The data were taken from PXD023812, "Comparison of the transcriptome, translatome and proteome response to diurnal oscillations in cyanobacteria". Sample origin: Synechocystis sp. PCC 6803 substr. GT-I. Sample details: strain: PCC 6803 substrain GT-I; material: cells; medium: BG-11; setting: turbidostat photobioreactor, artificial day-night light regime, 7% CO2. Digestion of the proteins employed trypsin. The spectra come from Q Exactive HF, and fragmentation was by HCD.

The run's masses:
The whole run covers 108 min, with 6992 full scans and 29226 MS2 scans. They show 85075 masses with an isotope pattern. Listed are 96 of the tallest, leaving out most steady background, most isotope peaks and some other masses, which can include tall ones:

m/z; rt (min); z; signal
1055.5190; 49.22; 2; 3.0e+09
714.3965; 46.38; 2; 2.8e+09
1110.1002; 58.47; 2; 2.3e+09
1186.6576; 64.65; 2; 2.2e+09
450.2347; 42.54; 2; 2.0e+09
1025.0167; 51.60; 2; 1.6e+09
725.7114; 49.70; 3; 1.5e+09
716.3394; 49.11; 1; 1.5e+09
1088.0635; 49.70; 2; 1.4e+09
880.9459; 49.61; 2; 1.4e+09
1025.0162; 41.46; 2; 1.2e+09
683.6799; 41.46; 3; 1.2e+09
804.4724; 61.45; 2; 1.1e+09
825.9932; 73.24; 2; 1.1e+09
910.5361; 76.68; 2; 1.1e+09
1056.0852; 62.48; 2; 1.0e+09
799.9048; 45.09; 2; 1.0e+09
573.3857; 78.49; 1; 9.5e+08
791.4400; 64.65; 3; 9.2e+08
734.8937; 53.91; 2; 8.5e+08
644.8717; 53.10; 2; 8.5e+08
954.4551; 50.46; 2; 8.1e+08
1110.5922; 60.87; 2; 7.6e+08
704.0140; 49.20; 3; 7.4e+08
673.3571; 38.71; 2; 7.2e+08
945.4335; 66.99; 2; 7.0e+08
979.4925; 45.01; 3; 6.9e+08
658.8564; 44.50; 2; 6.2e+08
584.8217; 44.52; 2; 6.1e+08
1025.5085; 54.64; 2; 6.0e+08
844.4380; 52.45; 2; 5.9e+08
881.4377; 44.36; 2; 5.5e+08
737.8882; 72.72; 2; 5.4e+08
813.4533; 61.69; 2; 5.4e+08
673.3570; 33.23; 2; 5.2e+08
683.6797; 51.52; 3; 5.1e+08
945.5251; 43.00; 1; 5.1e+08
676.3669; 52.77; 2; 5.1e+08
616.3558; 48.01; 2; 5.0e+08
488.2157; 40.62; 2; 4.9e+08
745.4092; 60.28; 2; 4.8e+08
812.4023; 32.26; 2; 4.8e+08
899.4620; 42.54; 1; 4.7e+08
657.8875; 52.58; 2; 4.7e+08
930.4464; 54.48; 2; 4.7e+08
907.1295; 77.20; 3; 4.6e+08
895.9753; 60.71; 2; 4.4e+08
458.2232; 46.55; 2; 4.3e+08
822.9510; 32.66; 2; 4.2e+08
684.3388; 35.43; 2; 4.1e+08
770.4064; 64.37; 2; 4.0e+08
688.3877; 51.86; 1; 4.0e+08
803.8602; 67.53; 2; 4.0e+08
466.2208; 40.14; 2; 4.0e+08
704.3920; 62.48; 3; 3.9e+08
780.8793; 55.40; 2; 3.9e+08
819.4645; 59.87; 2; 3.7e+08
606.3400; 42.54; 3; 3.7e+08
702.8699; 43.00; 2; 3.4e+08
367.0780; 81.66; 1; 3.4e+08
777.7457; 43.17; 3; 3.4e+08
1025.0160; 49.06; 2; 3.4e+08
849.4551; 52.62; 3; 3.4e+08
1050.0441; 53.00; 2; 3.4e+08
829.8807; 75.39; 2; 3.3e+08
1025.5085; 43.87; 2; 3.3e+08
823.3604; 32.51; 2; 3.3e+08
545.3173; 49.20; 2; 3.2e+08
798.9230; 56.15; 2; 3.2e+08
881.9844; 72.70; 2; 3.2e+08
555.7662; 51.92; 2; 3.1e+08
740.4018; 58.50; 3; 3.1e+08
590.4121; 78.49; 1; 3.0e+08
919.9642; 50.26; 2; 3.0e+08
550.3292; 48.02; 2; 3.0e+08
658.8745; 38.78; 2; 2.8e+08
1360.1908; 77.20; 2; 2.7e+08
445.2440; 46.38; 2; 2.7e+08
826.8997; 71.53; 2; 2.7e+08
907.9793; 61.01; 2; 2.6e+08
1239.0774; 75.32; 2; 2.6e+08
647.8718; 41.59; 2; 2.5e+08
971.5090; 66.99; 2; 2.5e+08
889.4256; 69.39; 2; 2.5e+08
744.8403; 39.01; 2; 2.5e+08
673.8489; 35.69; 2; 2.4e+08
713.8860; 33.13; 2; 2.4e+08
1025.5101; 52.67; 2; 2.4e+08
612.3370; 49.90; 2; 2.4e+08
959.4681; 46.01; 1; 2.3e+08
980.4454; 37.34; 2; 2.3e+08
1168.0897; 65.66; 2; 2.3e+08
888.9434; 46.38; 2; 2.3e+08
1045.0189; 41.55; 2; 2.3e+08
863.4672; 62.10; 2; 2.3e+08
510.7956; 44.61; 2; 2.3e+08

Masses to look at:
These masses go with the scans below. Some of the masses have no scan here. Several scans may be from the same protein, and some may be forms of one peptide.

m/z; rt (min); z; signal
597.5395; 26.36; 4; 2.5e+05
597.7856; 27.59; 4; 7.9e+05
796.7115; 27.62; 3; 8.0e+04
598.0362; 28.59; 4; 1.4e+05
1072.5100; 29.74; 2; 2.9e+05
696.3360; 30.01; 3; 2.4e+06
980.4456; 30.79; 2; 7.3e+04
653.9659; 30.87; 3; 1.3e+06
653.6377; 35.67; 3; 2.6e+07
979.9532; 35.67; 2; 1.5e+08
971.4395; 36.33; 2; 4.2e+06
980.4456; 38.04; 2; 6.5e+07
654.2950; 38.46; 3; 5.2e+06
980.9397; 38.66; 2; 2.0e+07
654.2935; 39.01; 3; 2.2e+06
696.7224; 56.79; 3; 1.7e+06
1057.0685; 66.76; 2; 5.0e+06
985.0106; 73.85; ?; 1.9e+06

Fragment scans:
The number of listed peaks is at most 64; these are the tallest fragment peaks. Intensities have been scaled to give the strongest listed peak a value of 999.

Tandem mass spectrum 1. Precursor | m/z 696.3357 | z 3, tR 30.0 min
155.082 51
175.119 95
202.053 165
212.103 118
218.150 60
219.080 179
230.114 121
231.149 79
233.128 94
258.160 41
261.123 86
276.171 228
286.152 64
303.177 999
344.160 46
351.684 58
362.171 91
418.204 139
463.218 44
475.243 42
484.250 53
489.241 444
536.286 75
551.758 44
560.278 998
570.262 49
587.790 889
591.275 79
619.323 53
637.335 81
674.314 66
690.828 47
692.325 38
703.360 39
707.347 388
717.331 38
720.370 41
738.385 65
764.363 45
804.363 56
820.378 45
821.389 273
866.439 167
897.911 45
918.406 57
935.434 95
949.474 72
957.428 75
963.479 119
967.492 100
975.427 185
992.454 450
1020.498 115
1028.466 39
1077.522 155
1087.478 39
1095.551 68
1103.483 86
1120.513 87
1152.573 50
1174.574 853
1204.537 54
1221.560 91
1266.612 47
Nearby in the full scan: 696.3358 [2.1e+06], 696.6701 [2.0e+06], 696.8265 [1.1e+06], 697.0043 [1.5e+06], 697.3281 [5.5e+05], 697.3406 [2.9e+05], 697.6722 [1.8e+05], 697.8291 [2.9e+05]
Matched peaks: y1 175.119; y2 303.177; y3 418.204; y4 489.241; y5 560.278; y6 707.347; y7 821.389; y8 935.434; y9 992.454; y10 1120.513; y11 1221.560; b2 276.171; b4 536.286; b5 637.335; b6 738.385; b7 866.439; b8 967.492; b8²⁺ 484.250; b9 1095.551; b10 1152.573; b11 1266.612; b12²⁺ 690.828; b13²⁺ 764.363; y2-NH3 286.152; y7-NH3 804.363; y8-NH3 918.406; y9-NH3 975.427; y10-NH3 1103.483; y10-H2O²⁺ 551.758; y11-NH3 1204.537; y13-NH3²⁺ 717.331; y16-NH3²⁺ 897.911; b2-H2O 258.160; b5-H2O 619.323; b6-H2O 720.370; b8-H2O 949.474; b8-H2O²⁺ 475.243; int. TQ-H2O 212.103; int. TQ 230.114; int. PY-CO 233.128; int. PY 261.123; int. PYT-H2O 344.160; int. PYT 362.171; int. PYTT 463.218; int. PYTTQ 591.275; int. PYTTQT 692.325
Candidate: KFPYTTQTQGNNFAADQR
Estimated probability: 99%

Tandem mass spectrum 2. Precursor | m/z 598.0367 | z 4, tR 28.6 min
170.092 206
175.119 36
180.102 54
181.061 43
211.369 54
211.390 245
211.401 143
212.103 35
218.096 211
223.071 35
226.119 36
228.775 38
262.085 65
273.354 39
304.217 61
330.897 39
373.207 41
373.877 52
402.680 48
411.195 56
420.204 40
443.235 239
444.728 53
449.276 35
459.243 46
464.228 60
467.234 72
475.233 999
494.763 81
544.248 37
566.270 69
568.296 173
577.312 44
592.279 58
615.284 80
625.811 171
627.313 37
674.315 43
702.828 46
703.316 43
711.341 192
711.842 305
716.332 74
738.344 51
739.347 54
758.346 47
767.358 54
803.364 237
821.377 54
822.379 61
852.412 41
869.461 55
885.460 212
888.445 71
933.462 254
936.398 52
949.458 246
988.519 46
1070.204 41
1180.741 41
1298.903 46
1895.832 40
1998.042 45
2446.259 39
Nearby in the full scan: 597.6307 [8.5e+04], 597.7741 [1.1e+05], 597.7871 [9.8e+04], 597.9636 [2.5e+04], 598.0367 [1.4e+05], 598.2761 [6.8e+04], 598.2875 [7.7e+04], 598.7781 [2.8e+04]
Matched peaks: y8²⁺ 459.243; y9 988.519; y9²⁺ 494.763; y10²⁺ 568.296; y11²⁺ 625.811; y13²⁺ 711.341; b6 738.344; y3-NH3 373.207; y12-NH3²⁺ 674.315; y13-NH3²⁺ 702.828; b5-H2O 592.279; b7-H2O 821.377; y13²⁺+i 711.842; b6+i 739.347; b7-H2O+i 822.379
Candidate: FPYTTQTQGNN[Deamidated]FAADQRGKDK at M+1
Estimated probability: 85%

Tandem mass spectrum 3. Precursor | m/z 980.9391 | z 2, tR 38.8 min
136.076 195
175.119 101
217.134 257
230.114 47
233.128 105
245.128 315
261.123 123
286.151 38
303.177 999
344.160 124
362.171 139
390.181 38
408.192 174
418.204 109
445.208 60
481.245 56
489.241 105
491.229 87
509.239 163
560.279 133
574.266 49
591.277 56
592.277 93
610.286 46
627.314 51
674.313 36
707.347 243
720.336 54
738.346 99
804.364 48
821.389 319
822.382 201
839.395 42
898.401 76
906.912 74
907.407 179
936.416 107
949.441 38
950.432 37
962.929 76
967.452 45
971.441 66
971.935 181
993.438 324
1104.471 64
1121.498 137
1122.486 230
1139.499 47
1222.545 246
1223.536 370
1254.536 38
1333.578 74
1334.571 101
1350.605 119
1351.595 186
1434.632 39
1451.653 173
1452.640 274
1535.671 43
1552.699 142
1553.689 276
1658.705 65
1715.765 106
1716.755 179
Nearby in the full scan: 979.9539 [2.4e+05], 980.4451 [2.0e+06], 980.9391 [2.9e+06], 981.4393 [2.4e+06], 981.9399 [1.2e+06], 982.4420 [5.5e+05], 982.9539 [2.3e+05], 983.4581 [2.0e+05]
Matched peaks: y1 175.119; y2 303.177; y3 418.204; y4 489.241; y5 560.279; y6 707.347; y7 821.389; y8 936.416; y9 993.438; y10 1122.486; y11 1223.536; y12 1351.595; y13 1452.640; y14 1553.689; y15 1716.755; y16²⁺ 907.407; b2 245.128; b3 408.192; b4 509.239; b5 610.286; b6 738.346; b7 839.395; b11 1254.536; b15 1658.705; y2-NH3 286.151; y7-NH3 804.364; y10-H2O 1104.471; y12-H2O 1333.578; y12-NH3 1334.571; y13-H2O 1434.632; y14-H2O 1535.671; y16-H2O²⁺ 898.401; b3-H2O 390.181; b4-H2O 491.229; b5-H2O 592.277; b6-H2O 720.336; b8-H2O 950.432; a2 217.134; a4 481.245; prec-H2O²⁺ 971.935; int. TQ 230.114; int. PY-CO 233.128; int. PY 261.123; int. PYT-H2O 344.160; int. PYT 362.171; int. PYTTQ 591.277; Y immonium 136.076
Candidate: FPYTTQTQ[Deamidated]GN[Deamidated]NFAADQR
Estimated probability: 45%
Also possible: FPYTTQTQGNN[Deamidated]FAADQR at M+1, 35%; FPYTTQTQ[Deamidated]GNN[Deamidated]FAADQR, 15%

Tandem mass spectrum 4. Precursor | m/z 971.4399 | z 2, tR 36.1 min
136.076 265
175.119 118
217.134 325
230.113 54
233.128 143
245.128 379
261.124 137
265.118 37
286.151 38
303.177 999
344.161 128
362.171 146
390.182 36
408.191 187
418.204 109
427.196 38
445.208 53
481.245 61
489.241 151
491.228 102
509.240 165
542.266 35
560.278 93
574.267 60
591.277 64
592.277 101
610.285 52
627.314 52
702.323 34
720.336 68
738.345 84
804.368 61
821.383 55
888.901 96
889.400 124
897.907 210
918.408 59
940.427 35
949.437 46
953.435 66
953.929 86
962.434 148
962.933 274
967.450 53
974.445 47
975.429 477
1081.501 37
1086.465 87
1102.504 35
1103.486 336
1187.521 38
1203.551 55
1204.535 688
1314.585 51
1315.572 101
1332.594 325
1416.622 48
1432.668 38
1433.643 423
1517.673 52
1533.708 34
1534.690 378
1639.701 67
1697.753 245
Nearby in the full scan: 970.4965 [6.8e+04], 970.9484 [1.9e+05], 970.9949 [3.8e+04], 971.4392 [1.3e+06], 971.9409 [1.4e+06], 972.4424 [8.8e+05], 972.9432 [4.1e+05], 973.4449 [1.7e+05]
Relative to scan 1, this peptide measures about 145.12 Da lighter. Recurring here: scan 1's y1, y2, y3, y4 and y5.
Matched peaks: y1 175.119; y2 303.177; y3 418.204; y4 489.241; y5 560.278; y7 804.368; y8 918.408; y9 975.429; y10 1103.486; y11 1204.535; y12 1332.594; y13 1433.643; y14 1534.690; y15 1697.753; y16²⁺ 897.907; b2 245.128; b3 408.191; b4 509.240; b5 610.285; b6 738.345; b8 967.450; b15 1639.701; y2-NH3 286.151; y5-H2O 542.266; y10-NH3 1086.465; y12-H2O 1314.585; y12-NH3 1315.572; y13-NH3 1416.622; y14-NH3 1517.673; y16-H2O²⁺ 888.901; y16-NH3²⁺ 889.400; b3-H2O 390.182; b4-H2O 491.228; b5-H2O 592.277; b6-H2O 720.336; b7-H2O 821.383; b8-H2O 949.437; a2 217.134; a4 481.245; prec-H2O²⁺ 962.434; prec-NH3²⁺ 962.933; int. TQ 230.113; int. PY-CO 233.128; int. PY 261.124; int. YT 265.118; int. PYT-H2O 344.161; int. PYT 362.171; int. PYTTQ 591.277; Y immonium 136.076
Candidate: FPYTTQTQGNN[Ammonia-loss]FAADQR
Estimated probability: 60%
Also possible: FPYTTQTQGN[Ammonia-loss]NFAADQR, 10%

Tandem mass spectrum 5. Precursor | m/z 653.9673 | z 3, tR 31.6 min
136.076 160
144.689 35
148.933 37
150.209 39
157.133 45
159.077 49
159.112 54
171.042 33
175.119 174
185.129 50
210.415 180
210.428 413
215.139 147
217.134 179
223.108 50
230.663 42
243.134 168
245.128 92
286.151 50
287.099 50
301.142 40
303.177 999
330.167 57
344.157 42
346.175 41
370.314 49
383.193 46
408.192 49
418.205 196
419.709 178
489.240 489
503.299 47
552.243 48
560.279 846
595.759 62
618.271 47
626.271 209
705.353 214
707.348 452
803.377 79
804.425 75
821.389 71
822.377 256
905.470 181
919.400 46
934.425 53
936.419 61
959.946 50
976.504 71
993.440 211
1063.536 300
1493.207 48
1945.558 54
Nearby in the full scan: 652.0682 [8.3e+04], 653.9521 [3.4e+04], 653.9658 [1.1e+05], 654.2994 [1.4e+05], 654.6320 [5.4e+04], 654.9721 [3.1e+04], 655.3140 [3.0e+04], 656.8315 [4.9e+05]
Against scan 1, this peptide measures about 127.11 Da lighter. The peaks in common include that scan's y1, y2, y3, y4, y5 and y6.
Matched peaks: y1 175.119; y2 303.177; y3 418.205; y4 489.240; y5 560.279; y6 707.348; y7 822.377; y8 936.419; y9 993.440; b2 245.128; b3 408.192; y2-NH3 286.151; y8-NH3 919.400; y10-H2O²⁺ 552.243; b7-H2O 821.389; a2 217.134; int. GNN[Deamidated] 287.099; Y immonium 136.076
Candidate: FPYTTQTQGNN[Deamidated]FAADQR
Estimated probability: 90%
Also possible: FPYTTQTQGN[Deamidated]NFAADQR, 10%

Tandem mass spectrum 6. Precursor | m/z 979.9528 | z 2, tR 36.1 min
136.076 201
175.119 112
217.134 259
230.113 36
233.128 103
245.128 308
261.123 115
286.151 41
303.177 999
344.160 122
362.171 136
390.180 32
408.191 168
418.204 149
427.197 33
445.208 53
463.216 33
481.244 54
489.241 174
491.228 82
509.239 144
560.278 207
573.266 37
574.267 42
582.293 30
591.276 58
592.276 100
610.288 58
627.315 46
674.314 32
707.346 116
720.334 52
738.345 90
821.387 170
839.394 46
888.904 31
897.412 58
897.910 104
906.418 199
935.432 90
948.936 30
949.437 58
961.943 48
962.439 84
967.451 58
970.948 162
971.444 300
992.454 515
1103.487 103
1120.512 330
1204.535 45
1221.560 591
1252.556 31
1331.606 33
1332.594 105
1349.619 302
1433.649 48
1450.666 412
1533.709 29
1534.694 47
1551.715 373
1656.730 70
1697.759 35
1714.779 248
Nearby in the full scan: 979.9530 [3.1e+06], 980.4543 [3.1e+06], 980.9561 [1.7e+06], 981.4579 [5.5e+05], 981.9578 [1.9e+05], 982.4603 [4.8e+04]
Against scan 5, the neutral mass is about 0.99 Da lighter. Shared peaks include that scan's b2, b3, y1, y2, y3, y4, y5 and y6. Shifted by that mass: that scan's y7 to 821.387, y8 to 935.432, y9 to 992.454.
Matched peaks: y1 175.119; y2 303.177; y3 418.204; y4 489.241; y5 560.278; y6 707.346; y7 821.387; y8 935.432; y9 992.454; y10 1120.512; y11 1221.560; y12 1349.619; y13 1450.666; y14 1551.715; y15 1714.779; y16²⁺ 906.418; b2 245.128; b3 408.191; b4 509.239; b5 610.288; b6 738.345; b7 839.394; b8 967.451; b11 1252.556; b15 1656.730; y2-NH3 286.151; y10-NH3 1103.487; y11-NH3 1204.535; y12-H2O 1331.606; y12-NH3 1332.594; y13-NH3 1433.649; y14-H2O 1533.709; y14-NH3 1534.694; y15-NH3 1697.759; y16-H2O²⁺ 897.412; y16-NH3²⁺ 897.910; b3-H2O 390.180; b4-H2O 491.228; b5-H2O 592.276; b6-H2O 720.334; b8-H2O 949.437; a2 217.134; a4 481.244; a5 582.293; prec-H2O²⁺ 970.948; prec-NH3²⁺ 971.444; int. TQ 230.113; int. PY-CO 233.128; int. PY 261.123; int. PYT-H2O 344.160; int. PYT 362.171; int. PYTT 463.216; int. PYTTQ 591.276; Y immonium 136.076
Candidate: FPYTTQTQGNNFAADQR
Estimated probability: 99%

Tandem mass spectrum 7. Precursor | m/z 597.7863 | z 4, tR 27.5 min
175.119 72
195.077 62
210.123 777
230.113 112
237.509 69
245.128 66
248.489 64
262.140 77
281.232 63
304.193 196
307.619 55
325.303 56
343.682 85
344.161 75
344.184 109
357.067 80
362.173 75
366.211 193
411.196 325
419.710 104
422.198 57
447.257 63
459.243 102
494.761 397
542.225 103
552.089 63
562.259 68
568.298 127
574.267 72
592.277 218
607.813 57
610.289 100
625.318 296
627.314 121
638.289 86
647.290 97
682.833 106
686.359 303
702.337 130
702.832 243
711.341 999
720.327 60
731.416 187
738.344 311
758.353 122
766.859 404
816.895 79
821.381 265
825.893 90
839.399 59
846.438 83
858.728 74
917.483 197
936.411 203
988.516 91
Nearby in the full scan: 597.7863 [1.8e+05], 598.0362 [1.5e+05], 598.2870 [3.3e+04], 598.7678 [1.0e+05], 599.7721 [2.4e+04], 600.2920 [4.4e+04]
Against scan 5, this peptide measures about 428.24 Da heavier. The peaks in common include that scan's b2. Moved by the same mass: that scan's y2 to 731.416 (y6 here), y3 to 846.438 (y7 here), y4 to 917.483 (y8 here), y5 to 988.516 (y9 here).
Matched peaks: y2 262.140; y4 447.257; y6 731.416; y6²⁺ 366.211; y7 846.438; y8 917.483; y8²⁺ 459.243; y9 988.516; y9²⁺ 494.761; y10²⁺ 568.298; y11²⁺ 625.318; y12²⁺ 682.833; y13²⁺ 711.341; y15²⁺ 825.893; b2 245.128; b5 610.289; b6 738.344; b7 839.399; y13-H2O²⁺ 702.337; y13-NH3²⁺ 702.832; y14-NH3²⁺ 766.859; y15-H2O²⁺ 816.895; b5-H2O 592.277; b6-H2O 720.327; b7-H2O 821.381; int. TQ 230.113; int. PYT-H2O 344.161; int. PYT 362.173
Candidate: FPYTTQTQGN[Deamidated]NFAADQRGKDK
Estimated probability: 90%
Also possible: FPYTTQTQGNN[Deamidated]FAADQRGKDK, 5%

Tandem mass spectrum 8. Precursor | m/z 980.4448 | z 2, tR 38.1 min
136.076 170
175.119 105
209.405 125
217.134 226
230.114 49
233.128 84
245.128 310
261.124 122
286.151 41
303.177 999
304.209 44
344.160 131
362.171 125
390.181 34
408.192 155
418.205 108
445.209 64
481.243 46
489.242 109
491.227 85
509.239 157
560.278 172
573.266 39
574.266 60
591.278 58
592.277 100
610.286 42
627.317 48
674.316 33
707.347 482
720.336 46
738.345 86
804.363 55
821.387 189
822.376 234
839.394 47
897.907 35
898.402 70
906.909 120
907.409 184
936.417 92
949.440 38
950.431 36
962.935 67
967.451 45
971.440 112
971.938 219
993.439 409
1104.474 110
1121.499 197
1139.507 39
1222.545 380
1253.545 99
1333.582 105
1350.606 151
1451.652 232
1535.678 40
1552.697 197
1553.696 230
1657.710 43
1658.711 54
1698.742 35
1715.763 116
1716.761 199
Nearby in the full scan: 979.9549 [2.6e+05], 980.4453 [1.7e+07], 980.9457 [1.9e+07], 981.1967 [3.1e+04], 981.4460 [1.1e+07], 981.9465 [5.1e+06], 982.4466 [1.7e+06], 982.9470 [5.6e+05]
Same neutral mass as scan 5, in a different charge state, but 7 min later. Shared peaks include scan 5's y2, y3, y4, y5, y6, y7, y8 and y9.
Matched peaks: y1 175.119; y2 303.177; y3 418.205; y4 489.242; y5 560.278; y6 707.347; y7 822.376; y8 936.417; y9 993.439; y10 1121.499; y11 1222.545; y12 1350.606; y13 1451.652; y14 1552.697; y15 1715.763; y16²⁺ 906.909; b2 245.128; b3 408.192; b4 509.239; b5 610.286; b6 738.345; b7 839.394; b8 967.451; b11 1253.545; b15 1657.710; y2-NH3 286.151; y7-H2O 804.363; y10-NH3 1104.474; y12-NH3 1333.582; y14-NH3 1535.678; y15-NH3 1698.742; y16-H2O²⁺ 897.907; y16-NH3²⁺ 898.402; b3-H2O 390.181; b4-H2O 491.227; b5-H2O 592.277; b6-H2O 720.336; b7-H2O 821.387; b8-H2O 949.440; b8-NH3 950.431; a2 217.134; a4 481.243; prec-H2O²⁺ 971.440; prec-NH3²⁺ 971.938; int. TQ 230.114; int. PY-CO 233.128; int. PY 261.124; int. PYT-H2O 344.160; int. PYT 362.171; int. PYTTQ 591.278; Y immonium 136.076; y16²⁺+i 907.409; y14+i 1553.696; b15+i 1658.711; y15+i 1716.761
Candidate: FPYTTQTQGNN[Deamidated]FAADQR
Estimated probability: 65%
Also possible: FPYTTQTQGN[Deamidated]NFAADQR, 30%

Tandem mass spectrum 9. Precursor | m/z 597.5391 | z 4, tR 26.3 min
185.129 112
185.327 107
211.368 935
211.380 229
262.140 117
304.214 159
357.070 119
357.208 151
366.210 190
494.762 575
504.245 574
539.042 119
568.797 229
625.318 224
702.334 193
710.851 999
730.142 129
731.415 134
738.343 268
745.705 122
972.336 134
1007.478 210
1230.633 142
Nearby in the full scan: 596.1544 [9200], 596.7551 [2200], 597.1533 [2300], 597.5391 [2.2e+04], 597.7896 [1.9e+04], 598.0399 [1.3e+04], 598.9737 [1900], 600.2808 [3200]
Relative to scan 7, the neutral mass is about 0.99 Da lighter. Recurring here: that scan's b6, y2, y6, y6²⁺, y9²⁺ and y11²⁺. Shifted by that mass, divided by the ion's charge: that scan's y13²⁺ to 710.851.
Matched peaks: y2 262.140; y6 731.415; y6²⁺ 366.210; y9²⁺ 494.762; y11²⁺ 625.318; y13²⁺ 710.851; b6 738.343; y6-H2O²⁺ 357.208; y13-NH3²⁺ 702.334
Candidate: FPYTTQTQGNNFAADQRGKDK
Estimated probability: 90%

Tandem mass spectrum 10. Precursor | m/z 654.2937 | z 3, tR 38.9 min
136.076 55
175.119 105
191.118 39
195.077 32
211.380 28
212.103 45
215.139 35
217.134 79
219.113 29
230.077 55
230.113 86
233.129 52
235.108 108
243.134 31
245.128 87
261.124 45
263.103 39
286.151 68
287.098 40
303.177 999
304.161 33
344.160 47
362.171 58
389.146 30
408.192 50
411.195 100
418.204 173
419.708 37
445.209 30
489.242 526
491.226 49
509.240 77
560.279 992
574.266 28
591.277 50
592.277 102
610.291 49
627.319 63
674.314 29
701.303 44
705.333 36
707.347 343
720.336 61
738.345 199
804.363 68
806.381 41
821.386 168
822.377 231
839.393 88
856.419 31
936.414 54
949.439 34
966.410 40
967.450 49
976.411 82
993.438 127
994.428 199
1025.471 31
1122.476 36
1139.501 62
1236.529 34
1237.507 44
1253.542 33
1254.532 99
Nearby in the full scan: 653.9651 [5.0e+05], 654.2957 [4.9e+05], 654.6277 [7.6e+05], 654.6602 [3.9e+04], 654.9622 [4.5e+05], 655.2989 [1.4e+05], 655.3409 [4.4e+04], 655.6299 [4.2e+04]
Against scan 5, this peptide measures about 0.98 Da heavier. The peaks in common include that scan's b3, y1, y2, y3, y4, y5, y6 and y7. Shifted by that mass: that scan's y9 to 994.428.
Matched peaks: y1 175.119; y2 303.177; y3 418.204; y4 489.242; y5 560.279; y6 707.347; y7 822.377; y9 994.428; y10 1122.476; b2 245.128; b3 408.192; b4 509.240; b5 610.291; b6 738.345; b7 839.393; b8 967.450; b10 1139.501; b11 1254.532; y2-NH3 286.151; y7-H2O 804.363; y9-H2O 976.411; b4-H2O 491.226; b5-H2O 592.277; b6-H2O 720.336; b7-H2O 821.386; b8-H2O 949.439; b11-NH3 1237.507; a2 217.134; int. FA-CO 191.118; int. TQ-H2O 212.103; int. FA 219.113; int. TQ 230.113; int. PY-CO 233.129; int. N[Deamidated]F-CO 235.108; int. PY 261.124; int. N[Deamidated]F 263.103; int. PYT-H2O 344.160; int. PYT 362.171; int. PYTTQ 591.277; Y immonium 136.076
Candidate: FPYTTQTQGN[Deamidated]N[Deamidated]FAADQR
Estimated probability: 65%
Also possible: FPYTTQTQ[Deamidated]GNN[Deamidated]FAADQR, 25%

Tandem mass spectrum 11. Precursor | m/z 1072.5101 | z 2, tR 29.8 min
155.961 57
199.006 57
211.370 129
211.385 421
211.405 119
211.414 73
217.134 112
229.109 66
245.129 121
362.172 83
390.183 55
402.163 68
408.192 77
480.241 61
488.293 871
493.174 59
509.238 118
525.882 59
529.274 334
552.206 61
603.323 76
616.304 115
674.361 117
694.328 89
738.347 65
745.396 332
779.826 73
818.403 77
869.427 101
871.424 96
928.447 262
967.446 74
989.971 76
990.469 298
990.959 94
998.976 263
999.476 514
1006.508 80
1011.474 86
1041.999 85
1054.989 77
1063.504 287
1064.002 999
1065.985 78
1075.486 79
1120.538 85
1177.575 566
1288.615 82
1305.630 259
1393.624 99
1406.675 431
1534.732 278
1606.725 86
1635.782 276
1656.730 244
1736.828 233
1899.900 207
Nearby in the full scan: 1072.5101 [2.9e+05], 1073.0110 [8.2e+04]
Against scan 6, the neutral mass is about 185.11 Da heavier. Recurring here: scan 6's b2, b3, b4, b6, b8 and b15. Moved by the same mass: that scan's y2 to 488.293 (y4 here), y3 to 603.323 (y5 here), y4 to 674.361 (y6 here), y5 to 745.396 (y7 here), y7 to 1006.508 (y9 here).
Matched peaks: y4 488.293; y5 603.323; y6 674.361; y7 745.396; y9 1006.508; y10 1120.538; y11 1177.575; y12 1305.630; y13 1406.675; y14 1534.732; y15 1635.782; y15²⁺ 818.403; y16 1736.828; y17 1899.900; y18²⁺ 998.976; b2 245.129; b3 408.192; b4 509.238; b6 738.347; b8 967.446; b15 1656.730; y12-NH3 1288.615; y18-H2O²⁺ 989.971; b3-H2O 390.183; b18-H2O²⁺ 990.469; b18-NH3²⁺ 990.959; a2 217.134; prec-H2O²⁺ 1063.504; prec-NH3²⁺ 1064.002; int. PYT 362.172; y18²⁺+i 999.476
Candidate: FPYTTQTQGNNFAADQRGK
Estimated probability: 99%

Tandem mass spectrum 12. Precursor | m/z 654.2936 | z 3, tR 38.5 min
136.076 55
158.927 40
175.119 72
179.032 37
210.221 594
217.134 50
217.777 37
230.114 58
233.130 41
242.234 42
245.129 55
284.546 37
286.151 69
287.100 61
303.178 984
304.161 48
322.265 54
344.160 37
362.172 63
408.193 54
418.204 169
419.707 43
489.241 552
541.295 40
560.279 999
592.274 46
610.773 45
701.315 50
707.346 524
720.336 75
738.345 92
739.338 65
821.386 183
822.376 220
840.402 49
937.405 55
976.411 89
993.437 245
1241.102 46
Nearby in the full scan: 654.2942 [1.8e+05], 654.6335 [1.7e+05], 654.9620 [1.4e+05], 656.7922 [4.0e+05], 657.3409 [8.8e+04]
Against scan 5, this peptide measures about 0.98 Da heavier. Recurring here: that scan's y1, y2, y3, y4, y5, y6, y7 and y9.
Matched peaks: y1 175.119; y2 303.178; y3 418.204; y4 489.241; y5 560.279; y6 707.346; y7 822.376; y9 993.437; b2 245.129; b3 408.193; b6 738.345; y2-NH3 286.151; y9-NH3 976.411; b5-H2O 592.274; b6-H2O 720.336; b7-H2O 821.386; a2 217.134; int. TQ 230.114; int. GNN[Deamidated] 287.100; int. PYT-H2O 344.160; int. PYT 362.172; Y immonium 136.076
Candidate: FPYTTQTQ[Deamidated]GNN[Deamidated]FAADQR
Estimated probability: 75%
Also possible: FPYTTQTQGN[Deamidated]N[Deamidated]FAADQR, 15%; FPYTTQTQ[Deamidated]GN[Deamidated]NFAADQR, 5%

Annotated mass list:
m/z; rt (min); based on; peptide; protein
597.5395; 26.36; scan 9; FPYTTQTQGNNFAADQRGKDK; cpcA
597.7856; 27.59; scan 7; FPYTTQTQGN[Deamidated]NFAADQRGKDK (site uncertain); cpcA
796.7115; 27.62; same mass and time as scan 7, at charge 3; FPYTTQTQGN[Deamidated]NFAADQRGKDK (site uncertain); cpcA
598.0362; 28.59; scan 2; FPYTTQTQGNN[Deamidated]FAADQRGKDK at M+1; cpcA
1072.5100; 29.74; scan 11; FPYTTQTQGNNFAADQRGK; cpcA
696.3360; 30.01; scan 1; KFPYTTQTQGNNFAADQR; cpcA
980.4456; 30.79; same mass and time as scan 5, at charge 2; FPYTTQTQGNN[Deamidated]FAADQR (site uncertain); cpcA
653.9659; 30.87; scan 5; FPYTTQTQGNN[Deamidated]FAADQR (site uncertain); cpcA
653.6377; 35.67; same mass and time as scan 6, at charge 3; FPYTTQTQGNNFAADQR; cpcA
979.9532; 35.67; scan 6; FPYTTQTQGNNFAADQR; cpcA
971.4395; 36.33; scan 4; FPYTTQTQGNN[Ammonia-loss]FAADQR (uncertain); cpcA, if the peptide is right
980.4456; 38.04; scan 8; FPYTTQTQGNN[Deamidated]FAADQR (site uncertain); cpcA
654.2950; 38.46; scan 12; FPYTTQTQ[Deamidated]GNN[Deamidated]FAADQR (site uncertain); cpcA
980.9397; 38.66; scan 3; FPYTTQTQ[Deamidated]GN[Deamidated]NFAADQR (modification uncertain); cpcA
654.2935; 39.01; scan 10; FPYTTQTQGN[Deamidated]N[Deamidated]FAADQR (site uncertain); cpcA
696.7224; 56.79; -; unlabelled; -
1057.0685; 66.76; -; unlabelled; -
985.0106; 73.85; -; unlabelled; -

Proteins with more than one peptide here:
- Scans 1, 2, 3, 5, 6, 7, 8, 9, 10, 11 and 12: 4 peptides of C-phycocyanin alpha subunit (cpcA, Q54715). These scans cover residues 62-83 of its 162 residues. Scan 4 may belong here too.